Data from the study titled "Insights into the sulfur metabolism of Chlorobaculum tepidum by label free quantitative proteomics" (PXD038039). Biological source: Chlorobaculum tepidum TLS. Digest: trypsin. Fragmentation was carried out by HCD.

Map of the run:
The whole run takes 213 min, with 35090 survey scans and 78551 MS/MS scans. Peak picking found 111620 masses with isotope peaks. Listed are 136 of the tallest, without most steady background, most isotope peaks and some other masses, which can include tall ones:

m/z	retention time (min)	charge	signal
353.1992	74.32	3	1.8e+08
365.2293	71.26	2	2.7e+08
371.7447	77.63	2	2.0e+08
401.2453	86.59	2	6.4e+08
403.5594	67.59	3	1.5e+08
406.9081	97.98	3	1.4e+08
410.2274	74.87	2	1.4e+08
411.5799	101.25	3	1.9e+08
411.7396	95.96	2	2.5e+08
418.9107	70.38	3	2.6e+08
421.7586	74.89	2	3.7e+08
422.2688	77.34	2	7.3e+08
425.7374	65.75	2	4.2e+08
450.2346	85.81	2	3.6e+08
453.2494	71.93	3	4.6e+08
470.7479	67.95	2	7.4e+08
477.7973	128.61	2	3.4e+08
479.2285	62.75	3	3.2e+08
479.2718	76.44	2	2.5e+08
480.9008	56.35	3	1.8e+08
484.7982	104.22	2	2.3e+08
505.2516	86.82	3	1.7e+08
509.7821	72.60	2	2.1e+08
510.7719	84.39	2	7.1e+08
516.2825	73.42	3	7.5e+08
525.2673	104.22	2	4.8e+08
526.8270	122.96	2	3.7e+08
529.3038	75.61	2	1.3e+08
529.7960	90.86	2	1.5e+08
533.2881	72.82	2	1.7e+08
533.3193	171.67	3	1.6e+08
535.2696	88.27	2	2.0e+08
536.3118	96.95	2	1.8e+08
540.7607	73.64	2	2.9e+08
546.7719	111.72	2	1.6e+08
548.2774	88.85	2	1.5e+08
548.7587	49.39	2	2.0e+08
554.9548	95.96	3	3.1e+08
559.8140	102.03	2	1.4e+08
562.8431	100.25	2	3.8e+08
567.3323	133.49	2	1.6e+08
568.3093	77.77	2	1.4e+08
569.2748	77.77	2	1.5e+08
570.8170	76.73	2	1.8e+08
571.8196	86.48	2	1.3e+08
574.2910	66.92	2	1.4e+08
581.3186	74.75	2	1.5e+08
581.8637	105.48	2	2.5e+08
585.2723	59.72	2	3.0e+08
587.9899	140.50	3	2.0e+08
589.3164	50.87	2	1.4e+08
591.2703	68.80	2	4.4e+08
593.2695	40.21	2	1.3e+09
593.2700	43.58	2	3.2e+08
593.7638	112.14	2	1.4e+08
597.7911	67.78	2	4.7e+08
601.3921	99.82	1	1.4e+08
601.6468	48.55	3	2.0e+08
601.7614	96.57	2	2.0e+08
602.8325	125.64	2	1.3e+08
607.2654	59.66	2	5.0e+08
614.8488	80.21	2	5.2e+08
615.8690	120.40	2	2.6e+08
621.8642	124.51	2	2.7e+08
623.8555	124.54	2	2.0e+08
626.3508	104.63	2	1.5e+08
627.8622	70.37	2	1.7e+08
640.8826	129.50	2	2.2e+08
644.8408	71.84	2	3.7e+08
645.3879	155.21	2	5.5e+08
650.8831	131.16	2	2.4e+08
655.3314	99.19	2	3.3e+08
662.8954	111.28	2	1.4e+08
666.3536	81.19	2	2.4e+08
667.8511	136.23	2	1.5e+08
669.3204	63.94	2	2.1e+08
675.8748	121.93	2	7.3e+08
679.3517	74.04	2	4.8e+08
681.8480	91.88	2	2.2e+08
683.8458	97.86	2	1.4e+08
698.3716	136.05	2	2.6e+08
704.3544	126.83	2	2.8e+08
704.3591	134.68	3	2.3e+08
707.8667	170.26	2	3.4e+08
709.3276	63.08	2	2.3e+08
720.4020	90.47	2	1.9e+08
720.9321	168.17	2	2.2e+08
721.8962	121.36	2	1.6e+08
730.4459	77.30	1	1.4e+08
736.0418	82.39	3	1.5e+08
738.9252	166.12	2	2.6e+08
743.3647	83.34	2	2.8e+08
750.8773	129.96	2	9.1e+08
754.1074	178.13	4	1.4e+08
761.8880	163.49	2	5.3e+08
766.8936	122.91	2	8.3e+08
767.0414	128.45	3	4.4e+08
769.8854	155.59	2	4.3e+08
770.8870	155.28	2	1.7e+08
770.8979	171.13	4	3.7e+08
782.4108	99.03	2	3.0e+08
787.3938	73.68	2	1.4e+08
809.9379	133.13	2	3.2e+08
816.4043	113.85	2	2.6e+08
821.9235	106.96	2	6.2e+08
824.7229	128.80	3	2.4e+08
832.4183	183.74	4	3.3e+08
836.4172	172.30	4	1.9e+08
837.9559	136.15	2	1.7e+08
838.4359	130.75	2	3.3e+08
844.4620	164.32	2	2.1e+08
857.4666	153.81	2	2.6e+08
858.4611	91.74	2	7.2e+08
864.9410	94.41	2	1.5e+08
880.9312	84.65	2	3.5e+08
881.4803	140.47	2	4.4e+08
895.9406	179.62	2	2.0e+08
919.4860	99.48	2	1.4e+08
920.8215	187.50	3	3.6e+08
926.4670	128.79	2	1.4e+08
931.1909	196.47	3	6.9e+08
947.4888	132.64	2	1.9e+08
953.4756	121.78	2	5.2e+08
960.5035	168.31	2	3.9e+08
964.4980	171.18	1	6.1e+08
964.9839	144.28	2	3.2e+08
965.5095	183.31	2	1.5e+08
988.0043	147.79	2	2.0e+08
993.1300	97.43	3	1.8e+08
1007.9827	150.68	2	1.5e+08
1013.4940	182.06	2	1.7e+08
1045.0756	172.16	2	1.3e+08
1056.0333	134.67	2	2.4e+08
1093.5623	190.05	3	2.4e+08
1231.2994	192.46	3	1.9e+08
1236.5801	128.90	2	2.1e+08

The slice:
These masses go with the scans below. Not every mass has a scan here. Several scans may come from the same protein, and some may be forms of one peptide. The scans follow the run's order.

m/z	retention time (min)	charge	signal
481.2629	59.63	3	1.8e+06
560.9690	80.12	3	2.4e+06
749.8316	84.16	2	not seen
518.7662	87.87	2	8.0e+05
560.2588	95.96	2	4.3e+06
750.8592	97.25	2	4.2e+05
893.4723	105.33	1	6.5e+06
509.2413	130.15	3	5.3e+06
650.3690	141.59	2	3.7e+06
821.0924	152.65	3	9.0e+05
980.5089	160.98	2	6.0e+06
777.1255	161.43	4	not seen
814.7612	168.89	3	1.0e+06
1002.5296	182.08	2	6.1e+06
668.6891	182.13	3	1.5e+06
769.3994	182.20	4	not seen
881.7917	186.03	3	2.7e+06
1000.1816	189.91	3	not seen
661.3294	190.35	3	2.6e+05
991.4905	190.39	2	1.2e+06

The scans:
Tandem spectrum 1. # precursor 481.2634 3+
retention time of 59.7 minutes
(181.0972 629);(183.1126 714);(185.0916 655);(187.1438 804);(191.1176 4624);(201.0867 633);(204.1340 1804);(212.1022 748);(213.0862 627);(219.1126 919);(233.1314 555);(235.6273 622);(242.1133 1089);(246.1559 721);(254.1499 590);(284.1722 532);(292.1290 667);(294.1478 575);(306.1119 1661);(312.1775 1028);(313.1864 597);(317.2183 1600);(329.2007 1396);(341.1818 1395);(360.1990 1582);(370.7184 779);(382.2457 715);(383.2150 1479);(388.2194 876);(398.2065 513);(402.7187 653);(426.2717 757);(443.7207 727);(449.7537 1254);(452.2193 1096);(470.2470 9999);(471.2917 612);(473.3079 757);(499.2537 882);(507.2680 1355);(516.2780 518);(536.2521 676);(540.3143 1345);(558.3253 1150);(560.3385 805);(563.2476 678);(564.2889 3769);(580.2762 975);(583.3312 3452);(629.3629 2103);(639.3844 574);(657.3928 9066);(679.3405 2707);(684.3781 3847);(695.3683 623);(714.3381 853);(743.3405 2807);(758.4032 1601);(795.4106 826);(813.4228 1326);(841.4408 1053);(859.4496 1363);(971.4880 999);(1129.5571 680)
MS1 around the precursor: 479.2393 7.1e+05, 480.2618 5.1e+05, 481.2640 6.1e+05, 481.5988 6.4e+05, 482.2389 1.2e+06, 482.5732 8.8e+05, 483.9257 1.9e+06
Shortlist:
* KALSASAETLSAHR: 0.99
Peaks accounted for:
(181.0972 629) <?>;(183.1126 714) <b2-NH3>;(185.0916 655) <?>;(187.1438 804) <?>;(191.1176 4624) <?>;(201.0867 633) <?>;(204.1340 1804) <?>;(212.1022 748) <?>;(213.0862 627) <?>;(219.1126 919) <?>;(233.1314 555) <?>;(235.6273 622) <y4^2>;(242.1133 1089) <?>;(246.1559 721) <?>;(254.1499 590) <?>;(284.1722 532) <?>;(292.1290 667) <?>;(294.1478 575) <?>;(306.1119 1661) <?>;(312.1775 1028) <y2>;(313.1864 597) <?>;(317.2183 1600) <?>;(329.2007 1396) <?>;(341.1818 1395) <?>;(360.1990 1582) <?>;(370.7184 779) <?>;(382.2457 715) <b4-H2O>;(383.2150 1479) <y3>;(388.2194 876) <?>;(398.2065 513) <y7-H2O^2>;(402.7187 653) <?>;(426.2717 757) <?>;(443.7207 727) <?>;(449.7537 1254) <?>;(452.2193 1096) <?>;(470.2470 9999) <y4>;(471.2917 612) <b5>;(473.3079 757) <?>;(499.2537 882) <?>;(507.2680 1355) <?>;(516.2780 518) <?>;(536.2521 676) <?>;(540.3143 1345) <b6-H2O>;(558.3253 1150) <b6>;(560.3385 805) <?>;(563.2476 678) <?>;(564.2889 3769) <?>;(580.2762 975) <?>;(583.3312 3452) <y5>;(629.3629 2103) <b7>;(639.3844 574) <?>;(657.3928 9066) <?>;(679.3405 2707) <?>;(684.3781 3847) <y6>;(695.3683 623) <?>;(714.3381 853) <?>;(743.3405 2807) <?>;(758.4032 1601) <b8>;(795.4106 826) <y7-H2O>;(813.4228 1326) <y7>;(841.4408 1053) <b9-H2O>;(859.4496 1363) <b9>;(971.4880 999) <y9>;(1129.5571 680) <y11>

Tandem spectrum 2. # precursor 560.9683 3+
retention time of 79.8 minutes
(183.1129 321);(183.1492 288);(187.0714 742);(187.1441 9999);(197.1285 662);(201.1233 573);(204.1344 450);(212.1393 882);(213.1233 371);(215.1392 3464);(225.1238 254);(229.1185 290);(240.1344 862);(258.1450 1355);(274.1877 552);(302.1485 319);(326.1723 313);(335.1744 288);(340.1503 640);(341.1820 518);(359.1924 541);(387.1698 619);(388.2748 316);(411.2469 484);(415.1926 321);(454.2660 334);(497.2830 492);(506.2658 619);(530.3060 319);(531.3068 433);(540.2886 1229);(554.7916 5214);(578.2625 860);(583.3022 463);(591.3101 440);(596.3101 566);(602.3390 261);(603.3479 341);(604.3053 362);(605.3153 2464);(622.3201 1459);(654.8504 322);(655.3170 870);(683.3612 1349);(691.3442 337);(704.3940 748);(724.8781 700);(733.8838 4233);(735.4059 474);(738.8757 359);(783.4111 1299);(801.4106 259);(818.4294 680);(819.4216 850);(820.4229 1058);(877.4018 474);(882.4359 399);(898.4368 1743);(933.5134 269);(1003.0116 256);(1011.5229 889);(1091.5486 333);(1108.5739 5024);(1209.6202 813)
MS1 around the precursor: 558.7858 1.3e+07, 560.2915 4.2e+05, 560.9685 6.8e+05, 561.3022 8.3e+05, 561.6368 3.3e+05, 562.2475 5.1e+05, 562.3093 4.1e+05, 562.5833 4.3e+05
Shortlist:
* TLTGVTPLDKDEHVR: 0.99
Peaks accounted for:
(183.1129 321) <internal VT-H2O>;(183.1492 288) <?>;(187.0714 742) <?>;(187.1441 9999) <a2>;(197.1285 662) <b2-H2O>;(201.1233 573) <internal VT>;(204.1344 450) <?>;(212.1393 882) <?>;(213.1233 371) <?>;(215.1392 3464) <b2>;(225.1238 254) <?>;(229.1185 290) <internal LD>;(240.1344 862) <internal TGV-H2O>;(258.1450 1355) <internal TGV>;(274.1877 552) <y2>;(302.1485 319) <?>;(326.1723 313) <internal PLD>;(335.1744 288) <?>;(340.1503 640) <?>;(341.1820 518) <?>;(359.1924 541) <internal TGVT>;(387.1698 619) <?>;(388.2748 316) <?>;(411.2469 484) <y3>;(415.1926 321) <?>;(454.2660 334) <b5-H2O>;(497.2830 492) <?>;(506.2658 619) <y8^2>;(530.3060 319) <?>;(531.3068 433) <?>;(540.2886 1229) <y4>;(554.7916 5214) <y9^2>;(578.2625 860) <?>;(583.3022 463) <?>;(591.3101 440) <?>;(596.3101 566) <y10-H2O^2>;(602.3390 261) <?>;(603.3479 341) <?>;(604.3053 362) <?>;(605.3153 2464) <y10^2>;(622.3201 1459) <?>;(654.8504 322) <y11^2>;(655.3170 870) <y5>;(683.3612 1349) <y12^2>;(691.3442 337) <?>;(704.3940 748) <?>;(724.8781 700) <y13-H2O^2>;(733.8838 4233) <y13^2>;(735.4059 474) <?>;(738.8757 359) <?>;(783.4111 1299) <y6>;(801.4106 259) <?>;(818.4294 680) <?>;(819.4216 850) <?>;(820.4229 1058) <?>;(877.4018 474) <?>;(882.4359 399) <?>;(898.4368 1743) <y7>;(933.5134 269) <?>;(1003.0116 256) <?>;(1011.5229 889) <y8>;(1091.5486 333) <y9-NH3>;(1108.5739 5024) <y9>;(1209.6202 813) <y10>

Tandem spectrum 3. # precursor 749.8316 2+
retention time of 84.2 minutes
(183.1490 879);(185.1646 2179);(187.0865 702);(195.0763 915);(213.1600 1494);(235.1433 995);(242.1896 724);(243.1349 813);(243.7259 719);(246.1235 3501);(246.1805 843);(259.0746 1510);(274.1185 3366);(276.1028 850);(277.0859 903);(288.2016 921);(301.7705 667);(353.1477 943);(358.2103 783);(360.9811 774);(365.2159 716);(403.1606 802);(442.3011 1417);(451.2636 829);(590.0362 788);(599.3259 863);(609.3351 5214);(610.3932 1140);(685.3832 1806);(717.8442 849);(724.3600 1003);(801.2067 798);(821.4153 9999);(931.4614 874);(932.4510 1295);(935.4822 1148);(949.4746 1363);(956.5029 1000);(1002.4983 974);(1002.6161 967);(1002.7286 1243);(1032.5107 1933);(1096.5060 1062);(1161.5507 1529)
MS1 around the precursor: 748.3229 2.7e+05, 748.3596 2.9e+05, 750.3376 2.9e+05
Shortlist:
* SWEM(+15.99)QPDGTYIR: 0.99
Peaks accounted for:
(183.1490 879) <?>;(185.1646 2179) <?>;(187.0865 702) <?>;(195.0763 915) <?>;(213.1600 1494) <?>;(235.1433 995) <?>;(242.1896 724) <?>;(243.1349 813) <?>;(243.7259 719) <?>;(246.1235 3501) <a2>;(246.1805 843) <?>;(259.0746 1510) <internal EM(+15.99)-H2O>;(274.1185 3366) <b2>;(276.1028 850) <internal M(+15.99)Q>;(277.0859 903) <internal EM(+15.99)>;(288.2016 921) <y2>;(301.7705 667) <?>;(353.1477 943) <?>;(358.2103 783) <?>;(360.9811 774) <?>;(365.2159 716) <?>;(403.1606 802) <b3>;(442.3011 1417) <?>;(451.2636 829) <y3>;(590.0362 788) <?>;(599.3259 863) <?>;(609.3351 5214) <y5>;(610.3932 1140) <?>;(685.3832 1806) <?>;(717.8442 849) <?>;(724.3600 1003) <y6>;(801.2067 798) <?>;(821.4153 9999) <y7>;(931.4614 874) <y8-H2O>;(932.4510 1295) <y8-NH3>;(935.4822 1148) <?>;(949.4746 1363) <y8>;(956.5029 1000) <?>;(1002.4983 974) <?>;(1002.6161 967) <?>;(1002.7286 1243) <?>;(1032.5107 1933) <y9-CH4SO>;(1096.5060 1062) <y9>;(1161.5507 1529) <y10-CH4SO>

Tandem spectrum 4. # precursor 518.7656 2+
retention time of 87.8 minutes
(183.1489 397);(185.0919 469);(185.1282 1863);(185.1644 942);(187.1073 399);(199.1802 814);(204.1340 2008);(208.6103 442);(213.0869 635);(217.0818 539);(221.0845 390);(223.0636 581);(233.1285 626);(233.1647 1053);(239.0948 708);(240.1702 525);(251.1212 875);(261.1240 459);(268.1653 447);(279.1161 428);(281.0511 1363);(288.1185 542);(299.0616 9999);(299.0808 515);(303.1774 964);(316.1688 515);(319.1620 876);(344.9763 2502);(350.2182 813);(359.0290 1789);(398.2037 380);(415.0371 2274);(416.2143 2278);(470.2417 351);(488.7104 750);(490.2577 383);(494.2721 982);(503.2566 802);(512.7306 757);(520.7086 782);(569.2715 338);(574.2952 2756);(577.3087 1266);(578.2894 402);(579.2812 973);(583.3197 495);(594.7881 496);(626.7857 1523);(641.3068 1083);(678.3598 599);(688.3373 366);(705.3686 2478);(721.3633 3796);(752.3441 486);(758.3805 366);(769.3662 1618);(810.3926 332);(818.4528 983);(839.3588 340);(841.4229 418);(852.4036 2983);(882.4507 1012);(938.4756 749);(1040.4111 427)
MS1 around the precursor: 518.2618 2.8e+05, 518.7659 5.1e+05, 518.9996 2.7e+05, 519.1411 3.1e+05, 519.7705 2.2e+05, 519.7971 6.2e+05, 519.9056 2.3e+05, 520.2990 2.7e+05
Shortlist:
* ALMFAAEQR: 0.99
Peaks accounted for:
(183.1489 397) <?>;(185.0919 469) <?>;(185.1282 1863) <b2>;(185.1644 942) <?>;(187.1073 399) <?>;(199.1802 814) <?>;(204.1340 2008) <?>;(208.6103 442) <?>;(213.0869 635) <?>;(217.0818 539) <?>;(221.0845 390) <?>;(223.0636 581) <?>;(233.1285 626) <?>;(233.1647 1053) <?>;(239.0948 708) <?>;(240.1702 525) <?>;(251.1212 875) <?>;(261.1240 459) <?>;(268.1653 447) <?>;(279.1161 428) <?>;(281.0511 1363) <?>;(288.1185 542) <?>;(299.0616 9999) <?>;(299.0808 515) <?>;(303.1774 964) <y2>;(316.1688 515) <b3>;(319.1620 876) <?>;(344.9763 2502) <?>;(350.2182 813) <?>;(359.0290 1789) <?>;(398.2037 380) <?>;(415.0371 2274) <?>;(416.2143 2278) <?>;(470.2417 351) <?>;(488.7104 750) <?>;(490.2577 383) <?>;(494.2721 982) <?>;(503.2566 802) <y4>;(512.7306 757) <?>;(520.7086 782) <?>;(569.2715 338) <?>;(574.2952 2756) <y5>;(577.3087 1266) <?>;(578.2894 402) <?>;(579.2812 973) <?>;(583.3197 495) <?>;(594.7881 496) <?>;(626.7857 1523) <?>;(641.3068 1083) <?>;(678.3598 599) <?>;(688.3373 366) <?>;(705.3686 2478) <?>;(721.3633 3796) <y6>;(752.3441 486) <?>;(758.3805 366) <?>;(769.3662 1618) <?>;(810.3926 332) <?>;(818.4528 983) <?>;(839.3588 340) <?>;(841.4229 418) <?>;(852.4036 2983) <y7>;(882.4507 1012) <?>;(938.4756 749) <?>;(1040.4111 427) <?>
Probable second peptide in the scan: LVHSSESHM(+15.99)IDLQYPDGK (4+), giving y2 204.1340, y3 319.1620, b3 350.2182, y4 416.2143, y5 579.2812

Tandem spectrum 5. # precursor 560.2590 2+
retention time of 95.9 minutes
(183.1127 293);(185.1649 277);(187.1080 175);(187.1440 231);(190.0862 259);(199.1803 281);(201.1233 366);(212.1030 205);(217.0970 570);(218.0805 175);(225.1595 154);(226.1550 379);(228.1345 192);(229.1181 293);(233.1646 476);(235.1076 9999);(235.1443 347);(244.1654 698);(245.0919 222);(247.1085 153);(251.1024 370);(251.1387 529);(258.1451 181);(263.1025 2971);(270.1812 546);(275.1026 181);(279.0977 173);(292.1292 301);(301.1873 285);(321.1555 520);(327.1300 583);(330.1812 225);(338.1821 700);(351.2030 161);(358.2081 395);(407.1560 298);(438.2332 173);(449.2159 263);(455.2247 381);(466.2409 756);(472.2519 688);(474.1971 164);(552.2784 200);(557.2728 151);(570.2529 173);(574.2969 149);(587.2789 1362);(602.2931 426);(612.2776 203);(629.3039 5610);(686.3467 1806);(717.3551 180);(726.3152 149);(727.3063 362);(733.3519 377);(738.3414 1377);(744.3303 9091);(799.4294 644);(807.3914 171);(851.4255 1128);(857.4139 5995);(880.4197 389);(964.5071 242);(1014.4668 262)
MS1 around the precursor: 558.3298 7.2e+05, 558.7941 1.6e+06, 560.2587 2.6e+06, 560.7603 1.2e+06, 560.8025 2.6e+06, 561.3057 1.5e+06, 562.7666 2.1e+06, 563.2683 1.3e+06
Shortlist:
* DFIDYQYR: 0.99
Peaks accounted for:
(183.1127 293) <?>;(185.1649 277) <?>;(187.1080 175) <?>;(187.1440 231) <?>;(190.0862 259) <?>;(199.1803 281) <?>;(201.1233 366) <internal ID-CO>;(212.1030 205) <?>;(217.0970 570) <?>;(218.0805 175) <?>;(225.1595 154) <?>;(226.1550 379) <?>;(228.1345 192) <?>;(229.1181 293) <internal ID>;(233.1646 476) <?>;(235.1076 9999) <a2>;(235.1443 347) <?>;(244.1654 698) <?>;(245.0919 222) <b2-H2O>;(247.1085 153) <?>;(251.1024 370) <internal DY-CO>;(251.1387 529) <?>;(258.1451 181) <?>;(263.1025 2971) <b2>;(270.1812 546) <?>;(275.1026 181) <?>;(279.0977 173) <internal DY>;(292.1292 301) <internal YQ>;(301.1873 285) <?>;(321.1555 520) <y2-NH3>;(327.1300 583) <?>;(330.1812 225) <?>;(338.1821 700) <y2>;(351.2030 161) <?>;(358.2081 395) <?>;(407.1560 298) <internal DYQ>;(438.2332 173) <?>;(449.2159 263) <y3-NH3>;(455.2247 381) <?>;(466.2409 756) <y3>;(472.2519 688) <?>;(474.1971 164) <?>;(552.2784 200) <?>;(557.2728 151) <?>;(570.2529 173) <?>;(574.2969 149) <?>;(587.2789 1362) <?>;(602.2931 426) <?>;(612.2776 203) <y4-NH3>;(629.3039 5610) <y4>;(686.3467 1806) <?>;(717.3551 180) <?>;(726.3152 149) <y5-H2O>;(727.3063 362) <y5-NH3>;(733.3519 377) <?>;(738.3414 1377) <?>;(744.3303 9091) <y5>;(799.4294 644) <?>;(807.3914 171) <?>;(851.4255 1128) <?>;(857.4139 5995) <y6>;(880.4197 389) <?>;(964.5071 242) <?>;(1014.4668 262) <?>
Probable second peptide in the scan: GVILGENSFGK (2+), giving b3 270.1812, y3 351.2030, y4 438.2332, y5 552.2784, y7 738.3414, y8 851.4255, y9 964.5071

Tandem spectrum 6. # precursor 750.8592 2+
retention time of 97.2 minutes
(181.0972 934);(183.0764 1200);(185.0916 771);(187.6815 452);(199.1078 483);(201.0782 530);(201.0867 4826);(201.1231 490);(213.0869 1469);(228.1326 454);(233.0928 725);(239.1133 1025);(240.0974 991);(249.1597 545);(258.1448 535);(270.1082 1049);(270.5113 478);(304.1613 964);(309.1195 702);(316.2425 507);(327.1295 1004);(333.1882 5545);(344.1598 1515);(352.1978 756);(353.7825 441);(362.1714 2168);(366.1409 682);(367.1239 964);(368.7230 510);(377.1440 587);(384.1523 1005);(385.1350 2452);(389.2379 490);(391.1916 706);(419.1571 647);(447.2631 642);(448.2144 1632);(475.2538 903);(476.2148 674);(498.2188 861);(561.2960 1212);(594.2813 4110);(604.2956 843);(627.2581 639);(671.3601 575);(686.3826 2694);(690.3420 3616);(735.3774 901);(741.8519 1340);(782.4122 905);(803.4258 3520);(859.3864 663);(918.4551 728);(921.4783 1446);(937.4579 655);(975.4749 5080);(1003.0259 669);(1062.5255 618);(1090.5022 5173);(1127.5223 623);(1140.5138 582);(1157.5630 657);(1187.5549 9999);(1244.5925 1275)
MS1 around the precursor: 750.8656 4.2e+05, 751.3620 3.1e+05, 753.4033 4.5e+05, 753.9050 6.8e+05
Shortlist:
* EALPDGDIEIDGTR: 0.99
Peaks accounted for:
(181.0972 934) <?>;(183.0764 1200) <b2-H2O>;(185.0916 771) <internal PD-CO>;(187.6815 452) <?>;(199.1078 483) <?>;(201.0782 530) <?>;(201.0867 4826) <b2>;(201.1231 490) <?>;(213.0869 1469) <internal PD>;(228.1326 454) <?>;(233.0928 725) <?>;(239.1133 1025) <?>;(240.0974 991) <?>;(249.1597 545) <?>;(258.1448 535) <?>;(270.1082 1049) <internal PDG>;(270.5113 478) <?>;(304.1613 964) <?>;(309.1195 702) <?>;(316.2425 507) <?>;(327.1295 1004) <?>;(333.1882 5545) <y3>;(344.1598 1515) <?>;(352.1978 756) <?>;(353.7825 441) <?>;(362.1714 2168) <?>;(366.1409 682) <?>;(367.1239 964) <?>;(368.7230 510) <?>;(377.1440 587) <?>;(384.1523 1005) <?>;(385.1350 2452) <internal PDGD>;(389.2379 490) <?>;(391.1916 706) <?>;(419.1571 647) <?>;(447.2631 642) <?>;(448.2144 1632) <y4>;(475.2538 903) <?>;(476.2148 674) <?>;(498.2188 861) <internal PDGDI>;(561.2960 1212) <y5>;(594.2813 4110) <y11^2>;(604.2956 843) <?>;(627.2581 639) <internal PDGDIE>;(671.3601 575) <?>;(686.3826 2694) <?>;(690.3420 3616) <y6>;(735.3774 901) <?>;(741.8519 1340) <prec-H2O^2>;(782.4122 905) <?>;(803.4258 3520) <y7>;(859.3864 663) <?>;(918.4551 728) <y8>;(921.4783 1446) <?>;(937.4579 655) <?>;(975.4749 5080) <y9>;(1003.0259 669) <?>;(1062.5255 618) <?>;(1090.5022 5173) <y10>;(1127.5223 623) <?>;(1140.5138 582) <?>;(1157.5630 657) <?>;(1187.5549 9999) <y11>;(1244.5925 1275) <?>

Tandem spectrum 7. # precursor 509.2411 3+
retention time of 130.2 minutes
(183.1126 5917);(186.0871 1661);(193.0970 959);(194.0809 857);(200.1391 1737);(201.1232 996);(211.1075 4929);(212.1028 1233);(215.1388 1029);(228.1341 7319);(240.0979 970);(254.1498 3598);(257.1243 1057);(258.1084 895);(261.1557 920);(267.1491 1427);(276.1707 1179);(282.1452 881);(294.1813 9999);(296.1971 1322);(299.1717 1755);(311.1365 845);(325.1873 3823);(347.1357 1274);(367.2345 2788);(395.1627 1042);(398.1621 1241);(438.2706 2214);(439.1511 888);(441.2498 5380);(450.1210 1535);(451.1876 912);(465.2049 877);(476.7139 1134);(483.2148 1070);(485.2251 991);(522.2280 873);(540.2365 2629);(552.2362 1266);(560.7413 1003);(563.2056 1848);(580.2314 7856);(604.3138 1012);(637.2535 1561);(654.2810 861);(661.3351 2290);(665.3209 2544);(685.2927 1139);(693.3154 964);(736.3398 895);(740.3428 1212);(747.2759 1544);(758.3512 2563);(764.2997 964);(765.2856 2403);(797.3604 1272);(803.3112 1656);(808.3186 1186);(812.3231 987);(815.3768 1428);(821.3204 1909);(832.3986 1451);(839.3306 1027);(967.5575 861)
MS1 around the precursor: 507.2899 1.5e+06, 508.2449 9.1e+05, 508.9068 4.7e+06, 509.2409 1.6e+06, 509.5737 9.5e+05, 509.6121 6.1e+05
Shortlist: not identified

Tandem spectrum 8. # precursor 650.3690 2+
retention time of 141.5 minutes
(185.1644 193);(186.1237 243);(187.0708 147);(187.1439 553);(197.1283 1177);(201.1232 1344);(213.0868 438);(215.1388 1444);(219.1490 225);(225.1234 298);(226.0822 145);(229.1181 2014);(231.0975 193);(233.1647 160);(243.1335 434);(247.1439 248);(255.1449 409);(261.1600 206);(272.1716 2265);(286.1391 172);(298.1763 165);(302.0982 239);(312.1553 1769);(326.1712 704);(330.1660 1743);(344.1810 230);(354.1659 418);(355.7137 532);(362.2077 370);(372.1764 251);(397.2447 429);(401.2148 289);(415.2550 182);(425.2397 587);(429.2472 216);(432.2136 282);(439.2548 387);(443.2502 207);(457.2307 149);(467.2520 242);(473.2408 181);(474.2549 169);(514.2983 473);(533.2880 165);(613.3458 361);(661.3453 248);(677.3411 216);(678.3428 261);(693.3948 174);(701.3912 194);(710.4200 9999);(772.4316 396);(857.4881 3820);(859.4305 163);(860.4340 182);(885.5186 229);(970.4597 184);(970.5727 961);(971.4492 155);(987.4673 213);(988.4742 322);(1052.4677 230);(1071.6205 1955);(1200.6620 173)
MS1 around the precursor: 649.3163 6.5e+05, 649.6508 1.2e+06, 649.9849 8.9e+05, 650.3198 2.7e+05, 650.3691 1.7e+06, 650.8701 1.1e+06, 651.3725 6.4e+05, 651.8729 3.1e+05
Shortlist:
* VETLFPVIEPR: 0.99
Peaks accounted for:
(185.1644 193) <?>;(186.1237 243) <?>;(187.0708 147) <?>;(187.1439 553) <internal TL-CO>;(197.1283 1177) <internal PV>;(201.1232 1344) <a2>;(213.0868 438) <internal ET-H2O>;(215.1388 1444) <internal TL>;(219.1490 225) <?>;(225.1234 298) <internal IE-H2O>;(226.0822 145) <?>;(229.1181 2014) <b2>;(231.0975 193) <internal ET>;(233.1647 160) <internal LF-CO>;(243.1335 434) <internal IE>;(247.1439 248) <?>;(255.1449 409) <y2-NH3>;(261.1600 206) <internal LF>;(272.1716 2265) <y2>;(286.1391 172) <?>;(298.1763 165) <?>;(302.0982 239) <?>;(312.1553 1769) <b3-H2O>;(326.1712 704) <internal ETL-H2O>;(330.1660 1743) <b3>;(344.1810 230) <internal ETL>;(354.1659 418) <?>;(355.7137 532) <y6^2>;(362.2077 370) <internal TLF>;(372.1764 251) <?>;(397.2447 429) <?>;(401.2148 289) <y3>;(415.2550 182) <a4>;(425.2397 587) <b4-H2O>;(429.2472 216) <y7^2>;(432.2136 282) <?>;(439.2548 387) <internal PVIE>;(443.2502 207) <b4>;(457.2307 149) <?>;(467.2520 242) <?>;(473.2408 181) <?>;(474.2549 169) <?>;(514.2983 473) <y4>;(533.2880 165) <?>;(613.3458 361) <?>;(661.3453 248) <?>;(677.3411 216) <?>;(678.3428 261) <?>;(693.3948 174) <y6-NH3>;(701.3912 194) <?>;(710.4200 9999) <y6>;(772.4316 396) <?>;(857.4881 3820) <y7>;(859.4305 163) <?>;(860.4340 182) <?>;(885.5186 229) <?>;(970.4597 184) <?>;(970.5727 961) <y8>;(971.4492 155) <?>;(987.4673 213) <?>;(988.4742 322) <?>;(1052.4677 230) <?>;(1071.6205 1955) <y9>;(1200.6620 173) <y10>

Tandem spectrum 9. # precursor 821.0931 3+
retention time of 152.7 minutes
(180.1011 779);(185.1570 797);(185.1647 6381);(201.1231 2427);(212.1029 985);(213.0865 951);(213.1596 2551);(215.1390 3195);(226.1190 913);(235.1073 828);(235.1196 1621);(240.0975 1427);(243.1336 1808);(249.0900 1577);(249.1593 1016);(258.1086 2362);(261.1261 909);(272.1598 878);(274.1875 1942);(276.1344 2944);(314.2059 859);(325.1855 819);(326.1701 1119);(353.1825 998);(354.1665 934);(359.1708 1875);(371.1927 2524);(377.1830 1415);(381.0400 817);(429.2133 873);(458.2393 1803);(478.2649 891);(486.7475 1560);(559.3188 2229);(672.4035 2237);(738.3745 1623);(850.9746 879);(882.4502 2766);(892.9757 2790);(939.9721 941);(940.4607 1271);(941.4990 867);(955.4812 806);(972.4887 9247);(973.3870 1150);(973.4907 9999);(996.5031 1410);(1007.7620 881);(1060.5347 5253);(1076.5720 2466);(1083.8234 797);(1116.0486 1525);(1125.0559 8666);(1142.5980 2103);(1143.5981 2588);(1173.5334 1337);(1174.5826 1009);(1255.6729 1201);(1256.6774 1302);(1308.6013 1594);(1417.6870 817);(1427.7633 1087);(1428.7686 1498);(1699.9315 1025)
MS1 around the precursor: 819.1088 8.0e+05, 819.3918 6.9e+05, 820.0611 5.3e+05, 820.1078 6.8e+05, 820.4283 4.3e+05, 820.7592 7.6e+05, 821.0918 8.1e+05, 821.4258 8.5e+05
Shortlist:
* LEQEIM(+15.99)TGLATLGIPHSTFEVR at M+3: 0.90
Peaks accounted for:
(180.1011 779) <?>;(185.1570 797) <?>;(185.1647 6381) <?>;(201.1231 2427) <?>;(212.1029 985) <?>;(213.0865 951) <?>;(213.1596 2551) <?>;(215.1390 3195) <a2>;(226.1190 913) <?>;(235.1073 828) <?>;(235.1196 1621) <?>;(240.0975 1427) <?>;(243.1336 1808) <b2>;(249.0900 1577) <?>;(249.1593 1016) <?>;(258.1086 2362) <?>;(261.1261 909) <?>;(272.1598 878) <internal TGL>;(274.1875 1942) <y2>;(276.1344 2944) <?>;(314.2059 859) <?>;(325.1855 819) <?>;(326.1701 1119) <?>;(353.1825 998) <b3-H2O>;(354.1665 934) <b3-NH3>;(359.1708 1875) <?>;(371.1927 2524) <b3>;(377.1830 1415) <?>;(381.0400 817) <?>;(429.2133 873) <y7-H2O^2>;(458.2393 1803) <?>;(478.2649 891) <?>;(486.7475 1560) <y8^2>;(559.3188 2229) <?>;(672.4035 2237) <?>;(738.3745 1623) <y6>;(850.9746 879) <?>;(882.4502 2766) <?>;(892.9757 2790) <?>;(939.9721 941) <?>;(940.4607 1271) <?>;(941.4990 867) <?>;(955.4812 806) <?>;(972.4887 9247) <y8>;(973.3870 1150) <?>;(973.4907 9999) <y8 M+1>;(996.5031 1410) <?>;(1007.7620 881) <?>;(1060.5347 5253) <?>;(1076.5720 2466) <?>;(1083.8234 797) <?>;(1116.0486 1525) <?>;(1125.0559 8666) <?>;(1142.5980 2103) <y10>;(1143.5981 2588) <y10 M+1>;(1173.5334 1337) <?>;(1174.5826 1009) <?>;(1255.6729 1201) <y11>;(1256.6774 1302) <y11 M+1>;(1308.6013 1594) <?>;(1417.6870 817) <?>;(1427.7633 1087) <y13>;(1428.7686 1498) <y13 M+1>;(1699.9315 1025) <?>

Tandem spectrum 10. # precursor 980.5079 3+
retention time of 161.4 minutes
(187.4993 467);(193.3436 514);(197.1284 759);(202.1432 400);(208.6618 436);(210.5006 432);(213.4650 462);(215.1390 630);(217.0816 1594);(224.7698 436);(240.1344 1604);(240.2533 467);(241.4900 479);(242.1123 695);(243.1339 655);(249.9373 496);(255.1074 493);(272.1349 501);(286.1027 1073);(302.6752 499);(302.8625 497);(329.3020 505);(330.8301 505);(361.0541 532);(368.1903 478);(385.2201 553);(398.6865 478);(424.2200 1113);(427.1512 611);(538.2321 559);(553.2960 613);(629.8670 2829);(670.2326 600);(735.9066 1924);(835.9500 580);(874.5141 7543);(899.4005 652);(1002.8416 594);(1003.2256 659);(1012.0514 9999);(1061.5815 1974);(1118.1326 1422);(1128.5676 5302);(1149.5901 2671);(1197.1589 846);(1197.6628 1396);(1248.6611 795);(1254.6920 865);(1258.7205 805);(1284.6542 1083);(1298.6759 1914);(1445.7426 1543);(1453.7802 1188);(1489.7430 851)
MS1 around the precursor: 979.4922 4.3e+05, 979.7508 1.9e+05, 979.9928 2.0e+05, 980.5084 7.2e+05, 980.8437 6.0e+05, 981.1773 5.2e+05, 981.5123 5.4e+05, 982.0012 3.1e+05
Shortlist:
* TDSENGTLVPAAIAEPDLRDPLLYVNR: 0.90
Peaks accounted for:
(187.4993 467) <?>;(193.3436 514) <?>;(197.1284 759) <internal VP>;(202.1432 400) <?>;(208.6618 436) <?>;(210.5006 432) <?>;(213.4650 462) <?>;(215.1390 630) <internal TL>;(217.0816 1594) <b2>;(224.7698 436) <?>;(240.1344 1604) <internal PAA>;(240.2533 467) <?>;(241.4900 479) <?>;(242.1123 695) <?>;(243.1339 655) <?>;(249.9373 496) <?>;(255.1074 493) <?>;(272.1349 501) <y2-NH3>;(286.1027 1073) <b3-H2O>;(302.6752 499) <?>;(302.8625 497) <?>;(329.3020 505) <?>;(330.8301 505) <?>;(361.0541 532) <?>;(368.1903 478) <?>;(385.2201 553) <internal DLR>;(398.6865 478) <?>;(424.2200 1113) <?>;(427.1512 611) <?>;(538.2321 559) <?>;(553.2960 613) <internal PAAIAE>;(629.8670 2829) <y10^2>;(670.2326 600) <?>;(735.9066 1924) <y12^2>;(835.9500 580) <y14^2>;(874.5141 7543) <y7>;(899.4005 652) <b9-H2O>;(1002.8416 594) <?>;(1003.2256 659) <?>;(1012.0514 9999) <y18^2>;(1061.5815 1974) <y19^2>;(1118.1326 1422) <y20^2>;(1128.5676 5302) <?>;(1149.5901 2671) <?>;(1197.1589 846) <y22^2>;(1197.6628 1396) <y22^2 M+1>;(1248.6611 795) <?>;(1254.6920 865) <?>;(1258.7205 805) <y10>;(1284.6542 1083) <?>;(1298.6759 1914) <?>;(1445.7426 1543) <?>;(1453.7802 1188) <y12-NH3>;(1489.7430 851) <?>

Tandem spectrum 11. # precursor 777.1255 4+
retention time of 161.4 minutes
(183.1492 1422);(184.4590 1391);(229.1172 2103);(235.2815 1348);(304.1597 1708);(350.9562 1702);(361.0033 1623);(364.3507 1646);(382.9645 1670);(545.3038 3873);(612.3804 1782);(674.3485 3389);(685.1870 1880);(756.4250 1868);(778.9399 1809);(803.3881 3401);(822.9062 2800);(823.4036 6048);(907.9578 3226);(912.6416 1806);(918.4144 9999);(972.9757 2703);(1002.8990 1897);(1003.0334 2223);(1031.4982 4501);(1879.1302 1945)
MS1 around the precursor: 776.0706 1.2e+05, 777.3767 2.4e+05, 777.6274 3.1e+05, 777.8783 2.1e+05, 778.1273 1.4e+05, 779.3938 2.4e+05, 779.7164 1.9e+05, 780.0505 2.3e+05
Shortlist:
* KAVIEAVFGGEHYENIGEMLDEEQIER: 0.90
Peaks accounted for:
(183.1492 1422) <?>;(184.4590 1391) <?>;(229.1172 2103) <internal LD>;(235.2815 1348) <?>;(304.1597 1708) <y2>;(350.9562 1702) <?>;(361.0033 1623) <?>;(364.3507 1646) <?>;(382.9645 1670) <?>;(545.3038 3873) <y4>;(612.3804 1782) <?>;(674.3485 3389) <y5>;(685.1870 1880) <?>;(756.4250 1868) <?>;(778.9399 1809) <?>;(803.3881 3401) <y6>;(822.9062 2800) <b15^2>;(823.4036 6048) <?>;(907.9578 3226) <b17^2>;(912.6416 1806) <?>;(918.4144 9999) <y7>;(972.9757 2703) <?>;(1002.8990 1897) <?>;(1003.0334 2223) <?>;(1031.4982 4501) <y8>;(1879.1302 1945) <?>

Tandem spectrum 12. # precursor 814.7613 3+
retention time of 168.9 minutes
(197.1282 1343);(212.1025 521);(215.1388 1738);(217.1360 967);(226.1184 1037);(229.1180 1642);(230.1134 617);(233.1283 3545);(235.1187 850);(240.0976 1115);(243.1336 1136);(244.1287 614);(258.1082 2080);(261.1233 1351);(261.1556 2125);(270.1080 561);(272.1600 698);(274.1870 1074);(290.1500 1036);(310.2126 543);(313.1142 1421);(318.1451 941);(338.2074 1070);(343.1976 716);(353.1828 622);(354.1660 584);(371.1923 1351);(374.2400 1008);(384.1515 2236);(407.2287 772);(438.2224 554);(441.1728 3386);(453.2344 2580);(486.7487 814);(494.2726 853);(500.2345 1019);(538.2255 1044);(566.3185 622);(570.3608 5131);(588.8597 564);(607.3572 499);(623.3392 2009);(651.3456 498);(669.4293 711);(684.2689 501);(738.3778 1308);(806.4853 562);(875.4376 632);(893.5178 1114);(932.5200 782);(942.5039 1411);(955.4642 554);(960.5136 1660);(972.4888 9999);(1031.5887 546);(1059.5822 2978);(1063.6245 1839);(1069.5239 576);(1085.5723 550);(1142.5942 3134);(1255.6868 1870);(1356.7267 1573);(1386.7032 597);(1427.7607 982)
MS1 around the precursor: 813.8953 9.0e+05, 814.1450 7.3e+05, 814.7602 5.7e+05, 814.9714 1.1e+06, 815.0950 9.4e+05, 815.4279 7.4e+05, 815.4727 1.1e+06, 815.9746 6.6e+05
Shortlist:
* LEQEIMTGLATLGIPHSTFEVR: 0.99
Peaks accounted for:
(197.1282 1343) <?>;(212.1025 521) <?>;(215.1388 1738) <a2>;(217.1360 967) <?>;(226.1184 1037) <?>;(229.1180 1642) <?>;(230.1134 617) <?>;(233.1283 3545) <?>;(235.1187 850) <?>;(240.0976 1115) <?>;(243.1336 1136) <b2>;(244.1287 614) <?>;(258.1082 2080) <?>;(261.1233 1351) <?>;(261.1556 2125) <?>;(270.1080 561) <?>;(272.1600 698) <internal TGL>;(274.1870 1074) <y2>;(290.1500 1036) <?>;(310.2126 543) <?>;(313.1142 1421) <?>;(318.1451 941) <?>;(338.2074 1070) <?>;(343.1976 716) <a3>;(353.1828 622) <b3-H2O>;(354.1660 584) <b3-NH3>;(371.1923 1351) <b3>;(374.2400 1008) <?>;(384.1515 2236) <?>;(407.2287 772) <?>;(438.2224 554) <y7^2>;(441.1728 3386) <?>;(453.2344 2580) <?>;(486.7487 814) <y8^2>;(494.2726 853) <?>;(500.2345 1019) <b4>;(538.2255 1044) <?>;(566.3185 622) <?>;(570.3608 5131) <?>;(588.8597 564) <?>;(607.3572 499) <?>;(623.3392 2009) <?>;(651.3456 498) <y5>;(669.4293 711) <?>;(684.2689 501) <?>;(738.3778 1308) <y6>;(806.4853 562) <?>;(875.4376 632) <y7>;(893.5178 1114) <?>;(932.5200 782) <?>;(942.5039 1411) <?>;(955.4642 554) <y8-NH3>;(960.5136 1660) <?>;(972.4888 9999) <y8>;(1031.5887 546) <?>;(1059.5822 2978) <?>;(1063.6245 1839) <?>;(1069.5239 576) <b10-NH3>;(1085.5723 550) <y9>;(1142.5942 3134) <y10>;(1255.6868 1870) <y11>;(1356.7267 1573) <y12>;(1386.7032 597) <?>;(1427.7607 982) <y13>

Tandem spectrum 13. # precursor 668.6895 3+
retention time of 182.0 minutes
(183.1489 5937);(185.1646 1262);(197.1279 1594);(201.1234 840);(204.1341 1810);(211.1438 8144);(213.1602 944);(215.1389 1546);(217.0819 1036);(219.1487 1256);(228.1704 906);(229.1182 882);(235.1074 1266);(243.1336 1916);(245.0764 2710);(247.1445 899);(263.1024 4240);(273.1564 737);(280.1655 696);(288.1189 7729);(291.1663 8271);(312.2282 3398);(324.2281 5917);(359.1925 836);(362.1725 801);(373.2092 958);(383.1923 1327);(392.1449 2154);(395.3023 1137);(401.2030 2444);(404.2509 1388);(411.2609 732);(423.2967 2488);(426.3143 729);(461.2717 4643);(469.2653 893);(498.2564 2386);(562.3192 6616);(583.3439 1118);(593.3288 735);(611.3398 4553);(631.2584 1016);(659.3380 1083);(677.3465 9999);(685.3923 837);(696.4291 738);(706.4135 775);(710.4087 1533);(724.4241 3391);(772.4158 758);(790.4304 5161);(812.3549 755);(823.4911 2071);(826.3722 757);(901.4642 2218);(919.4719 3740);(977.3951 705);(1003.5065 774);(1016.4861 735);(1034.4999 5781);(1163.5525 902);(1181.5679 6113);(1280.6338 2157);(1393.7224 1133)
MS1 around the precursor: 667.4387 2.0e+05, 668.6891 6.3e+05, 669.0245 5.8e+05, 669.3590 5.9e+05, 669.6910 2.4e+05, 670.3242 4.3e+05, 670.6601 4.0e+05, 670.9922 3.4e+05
Shortlist:
* SAELPILVFDEIDTGISGK: 0.99
Peaks accounted for:
(183.1489 5937) <internal LP-CO>;(185.1646 1262) <internal LV-CO>;(197.1279 1594) <?>;(201.1234 840) <internal IS>;(204.1341 1810) <y2>;(211.1438 8144) <internal LP>;(213.1602 944) <internal LV>;(215.1389 1546) <internal EL-CO>;(217.0819 1036) <internal DT>;(219.1487 1256) <internal VF-CO>;(228.1704 906) <?>;(229.1182 882) <internal ID>;(235.1074 1266) <internal FD-CO>;(243.1336 1916) <internal EL>;(245.0764 2710) <internal DE>;(247.1445 899) <internal VF>;(263.1024 4240) <internal FD>;(273.1564 737) <y3-H2O>;(280.1655 696) <?>;(288.1189 7729) <b3>;(291.1663 8271) <y3>;(312.2282 3398) <?>;(324.2281 5917) <internal LPI>;(359.1925 836) <internal TGIS>;(362.1725 801) <internal VFD>;(373.2092 958) <a4>;(383.1923 1327) <b4-H2O>;(392.1449 2154) <internal FDE>;(395.3023 1137) <?>;(401.2030 2444) <b4>;(404.2509 1388) <y4>;(411.2609 732) <?>;(423.2967 2488) <internal PILV>;(426.3143 729) <?>;(461.2717 4643) <y5>;(469.2653 893) <?>;(498.2564 2386) <b5>;(562.3192 6616) <y6>;(583.3439 1118) <a6>;(593.3288 735) <b6-H2O>;(611.3398 4553) <b6>;(631.2584 1016) <?>;(659.3380 1083) <y7-H2O>;(677.3465 9999) <y7>;(685.3923 837) <internal PILVFD>;(696.4291 738) <a7>;(706.4135 775) <b7-H2O>;(710.4087 1533) <?>;(724.4241 3391) <b7>;(772.4158 758) <y8-H2O>;(790.4304 5161) <y8>;(812.3549 755) <?>;(823.4911 2071) <b8>;(826.3722 757) <?>;(901.4642 2218) <y9-H2O>;(919.4719 3740) <y9>;(977.3951 705) <?>;(1003.5065 774) <?>;(1016.4861 735) <y10-H2O>;(1034.4999 5781) <y10>;(1163.5525 902) <y11-H2O>;(1181.5679 6113) <y11>;(1280.6338 2157) <y12>;(1393.7224 1133) <y13>

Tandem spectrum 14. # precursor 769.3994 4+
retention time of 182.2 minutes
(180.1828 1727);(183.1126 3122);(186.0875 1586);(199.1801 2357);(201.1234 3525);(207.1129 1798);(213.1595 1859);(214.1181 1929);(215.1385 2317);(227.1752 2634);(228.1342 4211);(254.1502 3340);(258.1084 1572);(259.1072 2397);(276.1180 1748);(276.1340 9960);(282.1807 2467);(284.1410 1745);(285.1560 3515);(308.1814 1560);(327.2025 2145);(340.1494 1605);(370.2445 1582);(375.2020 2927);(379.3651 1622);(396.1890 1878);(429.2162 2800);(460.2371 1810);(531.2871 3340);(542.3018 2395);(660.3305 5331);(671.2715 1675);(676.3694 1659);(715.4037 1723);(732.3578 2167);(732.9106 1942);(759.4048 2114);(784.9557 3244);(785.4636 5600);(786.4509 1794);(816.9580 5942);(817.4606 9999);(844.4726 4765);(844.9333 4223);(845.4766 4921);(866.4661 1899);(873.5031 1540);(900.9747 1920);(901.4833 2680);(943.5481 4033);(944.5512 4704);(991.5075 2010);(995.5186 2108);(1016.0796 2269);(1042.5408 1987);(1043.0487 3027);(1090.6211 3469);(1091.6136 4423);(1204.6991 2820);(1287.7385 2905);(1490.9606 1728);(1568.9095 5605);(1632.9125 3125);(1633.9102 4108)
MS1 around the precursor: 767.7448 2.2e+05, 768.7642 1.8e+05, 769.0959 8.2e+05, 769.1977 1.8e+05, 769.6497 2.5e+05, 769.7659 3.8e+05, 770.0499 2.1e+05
Shortlist:
* LSAIDKSFEPWLEELRGATATVEELNR: 0.90
Peaks accounted for:
(180.1828 1727) <?>;(183.1126 3122) <b2-H2O>;(186.0875 1586) <?>;(199.1801 2357) <?>;(201.1234 3525) <b2>;(207.1129 1798) <?>;(213.1595 1859) <?>;(214.1181 1929) <?>;(215.1385 2317) <?>;(227.1752 2634) <?>;(228.1342 4211) <?>;(254.1502 3340) <b3-H2O>;(258.1084 1572) <?>;(259.1072 2397) <?>;(276.1180 1748) <?>;(276.1340 9960) <?>;(282.1807 2467) <?>;(284.1410 1745) <?>;(285.1560 3515) <?>;(308.1814 1560) <?>;(327.2025 2145) <?>;(340.1494 1605) <?>;(370.2445 1582) <?>;(375.2020 2927) <?>;(379.3651 1622) <?>;(396.1890 1878) <?>;(429.2162 2800) <?>;(460.2371 1810) <?>;(531.2871 3340) <y4>;(542.3018 2395) <?>;(660.3305 5331) <y5>;(671.2715 1675) <?>;(676.3694 1659) <?>;(715.4037 1723) <b7>;(732.3578 2167) <?>;(732.9106 1942) <?>;(759.4048 2114) <y6>;(784.9557 3244) <?>;(785.4636 5600) <?>;(786.4509 1794) <?>;(816.9580 5942) <?>;(817.4606 9999) <?>;(844.4726 4765) <?>;(844.9333 4223) <?>;(845.4766 4921) <?>;(866.4661 1899) <?>;(873.5031 1540) <?>;(900.9747 1920) <y16^2>;(901.4833 2680) <y16^2 M+1>;(943.5481 4033) <?>;(944.5512 4704) <?>;(991.5075 2010) <b9>;(995.5186 2108) <?>;(1016.0796 2269) <?>;(1042.5408 1987) <y18^2>;(1043.0487 3027) <y18^2 M+1>;(1090.6211 3469) <?>;(1091.6136 4423) <?>;(1204.6991 2820) <?>;(1287.7385 2905) <?>;(1490.9606 1728) <?>;(1568.9095 5605) <?>;(1632.9125 3125) <?>;(1633.9102 4108) <?>
Probable second peptide in the scan: FQVQGIPALM(+15.99)LFVGGQLKWR (3+), giving b2 276.1340, b3 375.2020, y7 844.4726, y8 943.5481, y9 1090.6211

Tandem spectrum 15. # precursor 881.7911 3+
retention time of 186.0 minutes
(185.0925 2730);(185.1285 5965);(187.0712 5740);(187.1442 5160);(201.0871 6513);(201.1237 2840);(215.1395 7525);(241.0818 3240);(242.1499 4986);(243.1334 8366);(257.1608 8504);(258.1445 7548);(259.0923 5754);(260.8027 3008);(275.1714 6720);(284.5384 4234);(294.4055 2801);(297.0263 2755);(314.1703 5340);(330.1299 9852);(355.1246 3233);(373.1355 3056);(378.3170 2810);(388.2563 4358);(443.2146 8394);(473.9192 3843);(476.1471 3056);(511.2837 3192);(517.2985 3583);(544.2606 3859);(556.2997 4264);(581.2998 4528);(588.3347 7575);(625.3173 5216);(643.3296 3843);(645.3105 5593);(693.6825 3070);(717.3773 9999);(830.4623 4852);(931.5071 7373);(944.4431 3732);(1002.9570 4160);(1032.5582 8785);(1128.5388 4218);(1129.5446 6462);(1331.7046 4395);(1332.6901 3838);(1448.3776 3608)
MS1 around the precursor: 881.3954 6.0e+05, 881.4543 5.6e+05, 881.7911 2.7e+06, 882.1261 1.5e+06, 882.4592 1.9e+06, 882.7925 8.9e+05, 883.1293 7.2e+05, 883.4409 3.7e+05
Shortlist:
* LAEELSLEENLAGELTTIEAEIQK: 0.99
Peaks accounted for:
(185.0925 2730) <?>;(185.1285 5965) <b2>;(187.0712 5740) <internal GE>;(187.1442 5160) <internal LT-CO>;(201.0871 6513) <internal AE>;(201.1237 2840) <internal LS>;(215.1395 7525) <internal LT>;(241.0818 3240) <internal EE-H2O>;(242.1499 4986) <internal IQ>;(243.1334 8366) <internal EL>;(257.1608 8504) <y2-H2O>;(258.1445 7548) <y2-NH3>;(259.0923 5754) <internal EE>;(260.8027 3008) <?>;(275.1714 6720) <y2>;(284.5384 4234) <?>;(294.4055 2801) <?>;(297.0263 2755) <?>;(314.1703 5340) <b3>;(330.1299 9852) <internal AEE>;(355.1246 3233) <internal EEN-H2O>;(373.1355 3056) <internal EEN>;(378.3170 2810) <?>;(388.2563 4358) <y3>;(443.2146 8394) <b4>;(473.9192 3843) <?>;(476.1471 3056) <?>;(511.2837 3192) <?>;(517.2985 3583) <y4>;(544.2606 3859) <?>;(556.2997 4264) <b5>;(581.2998 4528) <?>;(588.3347 7575) <y5>;(625.3173 5216) <b6-H2O>;(643.3296 3843) <b6>;(645.3105 5593) <?>;(693.6825 3070) <?>;(717.3773 9999) <y6>;(830.4623 4852) <y7>;(931.5071 7373) <y8>;(944.4431 3732) <?>;(1002.9570 4160) <?>;(1032.5582 8785) <y9>;(1128.5388 4218) <b10>;(1129.5446 6462) <?>;(1331.7046 4395) <y12>;(1332.6901 3838) <?>;(1448.3776 3608) <?>

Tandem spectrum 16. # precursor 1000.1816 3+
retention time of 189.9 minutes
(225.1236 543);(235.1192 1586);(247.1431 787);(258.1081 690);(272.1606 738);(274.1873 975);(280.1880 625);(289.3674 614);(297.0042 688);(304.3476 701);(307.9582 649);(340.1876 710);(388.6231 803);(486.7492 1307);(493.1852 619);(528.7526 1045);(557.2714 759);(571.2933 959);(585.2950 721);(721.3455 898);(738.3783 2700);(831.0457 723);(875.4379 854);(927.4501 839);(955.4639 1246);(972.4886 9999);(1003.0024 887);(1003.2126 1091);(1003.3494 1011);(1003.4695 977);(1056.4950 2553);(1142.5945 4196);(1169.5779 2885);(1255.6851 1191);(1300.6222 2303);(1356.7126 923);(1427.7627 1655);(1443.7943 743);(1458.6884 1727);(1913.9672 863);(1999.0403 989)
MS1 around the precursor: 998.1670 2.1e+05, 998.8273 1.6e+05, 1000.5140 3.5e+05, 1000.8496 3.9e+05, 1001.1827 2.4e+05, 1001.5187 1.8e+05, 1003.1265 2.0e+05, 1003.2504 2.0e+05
Against scan 12, the neutral mass is about 556.26 Da heavier. Recurring here: that scan's y2, y6, y7, y8, y8^2, y10, y11 and y13. Moved by the same mass: that scan's b3 to 927.4501 (b8 here), b4 to 1056.4950 (b9 here).
Shortlist:
* EAAERLEQEIMTGLATLGIPHSTFEVR: 0.99
Peaks accounted for:
(225.1236 543) <?>;(235.1192 1586) <internal PH>;(247.1431 787) <?>;(258.1081 690) <internal EQ>;(272.1606 738) <internal TGL>;(274.1873 975) <y2>;(280.1880 625) <?>;(289.3674 614) <?>;(297.0042 688) <?>;(304.3476 701) <?>;(307.9582 649) <?>;(340.1876 710) <?>;(388.6231 803) <?>;(486.7492 1307) <y8^2>;(493.1852 619) <?>;(528.7526 1045) <b9^2>;(557.2714 759) <b5>;(571.2933 959) <?>;(585.2950 721) <b10^2>;(721.3455 898) <y6-NH3>;(738.3783 2700) <y6>;(831.0457 723) <?>;(875.4379 854) <y7>;(927.4501 839) <b8>;(955.4639 1246) <y8-NH3>;(972.4886 9999) <y8>;(1003.0024 887) <?>;(1003.2126 1091) <?>;(1003.3494 1011) <?>;(1003.4695 977) <?>;(1056.4950 2553) <b9>;(1142.5945 4196) <y10>;(1169.5779 2885) <b10>;(1255.6851 1191) <y11>;(1300.6222 2303) <b11>;(1356.7126 923) <?>;(1427.7627 1655) <y13>;(1443.7943 743) <?>;(1458.6884 1727) <b13>;(1913.9672 863) <b18>;(1999.0403 989) <?>

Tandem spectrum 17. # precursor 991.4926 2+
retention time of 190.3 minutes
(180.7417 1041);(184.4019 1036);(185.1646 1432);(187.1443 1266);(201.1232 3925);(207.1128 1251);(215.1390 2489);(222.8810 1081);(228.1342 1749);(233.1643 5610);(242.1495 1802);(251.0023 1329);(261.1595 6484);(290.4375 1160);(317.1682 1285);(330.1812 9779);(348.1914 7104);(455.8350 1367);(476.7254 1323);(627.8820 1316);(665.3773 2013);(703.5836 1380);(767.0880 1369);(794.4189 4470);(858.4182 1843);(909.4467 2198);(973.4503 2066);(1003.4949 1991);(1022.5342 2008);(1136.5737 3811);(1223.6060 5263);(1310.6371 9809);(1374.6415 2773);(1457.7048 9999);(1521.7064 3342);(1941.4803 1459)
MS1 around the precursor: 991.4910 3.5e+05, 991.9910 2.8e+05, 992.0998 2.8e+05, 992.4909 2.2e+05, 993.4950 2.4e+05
Shortlist:
* FLSIFSSNLDEFFM(+15.99)IR: 0.90
Peaks accounted for:
(180.7417 1041) <?>;(184.4019 1036) <?>;(185.1646 1432) <?>;(187.1443 1266) <?>;(201.1232 3925) <?>;(207.1128 1251) <?>;(215.1390 2489) <?>;(222.8810 1081) <?>;(228.1342 1749) <?>;(233.1643 5610) <a2>;(242.1495 1802) <?>;(251.0023 1329) <?>;(261.1595 6484) <b2>;(290.4375 1160) <?>;(317.1682 1285) <?>;(330.1812 9779) <b3-H2O>;(348.1914 7104) <b3>;(455.8350 1367) <?>;(476.7254 1323) <?>;(627.8820 1316) <?>;(665.3773 2013) <y5-CH4SO>;(703.5836 1380) <?>;(767.0880 1369) <?>;(794.4189 4470) <y6-CH4SO>;(858.4182 1843) <y6>;(909.4467 2198) <y15-NH3^2>;(973.4503 2066) <y7>;(1003.4949 1991) <?>;(1022.5342 2008) <y8-CH4SO>;(1136.5737 3811) <y9-CH4SO>;(1223.6060 5263) <y10-CH4SO>;(1310.6371 9809) <y11-CH4SO>;(1374.6415 2773) <y11>;(1457.7048 9999) <y12-CH4SO>;(1521.7064 3342) <y12>;(1941.4803 1459) <?>

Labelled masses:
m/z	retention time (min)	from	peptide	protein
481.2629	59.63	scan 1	KALSASAETLSAHR	recN
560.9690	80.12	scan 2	TLTGVTPLDKDEHVR	recN
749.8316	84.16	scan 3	SWEM(+15.99)QPDGTYIR	ppk2
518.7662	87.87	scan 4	ALMFAAEQR	ppk2
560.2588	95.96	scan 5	DFIDYQYR	recN
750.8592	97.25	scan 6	EALPDGDIEIDGTR	recN
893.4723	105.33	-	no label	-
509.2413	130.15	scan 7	no label	-
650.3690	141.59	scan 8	VETLFPVIEPR	ppk2
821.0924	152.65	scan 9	LEQEIM(+15.99)TGLATLGIPHSTFEVR at M+3	recN
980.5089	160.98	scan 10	TDSENGTLVPAAIAEPDLRDPLLYVNR	ppk2
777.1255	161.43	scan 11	KAVIEAVFGGEHYENIGEMLDEEQIER	recN
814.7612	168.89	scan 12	LEQEIMTGLATLGIPHSTFEVR	recN
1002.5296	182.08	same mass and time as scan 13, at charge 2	SAELPILVFDEIDTGISGK	recN
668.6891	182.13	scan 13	SAELPILVFDEIDTGISGK	recN
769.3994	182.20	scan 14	LSAIDKSFEPWLEELRGATATVEELNR	recN
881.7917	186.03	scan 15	LAEELSLEENLAGELTTIEAEIQK	recN
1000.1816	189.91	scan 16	EAAERLEQEIMTGLATLGIPHSTFEVR	recN
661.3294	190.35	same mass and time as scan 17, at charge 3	FLSIFSSNLDEFFM(+15.99)IR	ppk2
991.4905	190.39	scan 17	FLSIFSSNLDEFFM(+15.99)IR	ppk2

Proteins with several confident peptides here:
- Scans 1, 2, 5, 6, 9, 11, 12, 13, 14, 15 and 16: 10 peptides of DNA repair protein RecN (recN, Q8KC12). These scans cover residues 61-87, 188-195, 255-281, 328-351, 354-367, 369-395, 399-412, 461-479 and 525-539 of its 568 residues.
- Scans 3, 4, 8, 10 and 17: 5 peptides of Polyphosphate kinase 2 (ppk2, O68984). These scans cover residues 2-28, 57-72, 405-413, 642-652 and 671-682 of its 714 residues.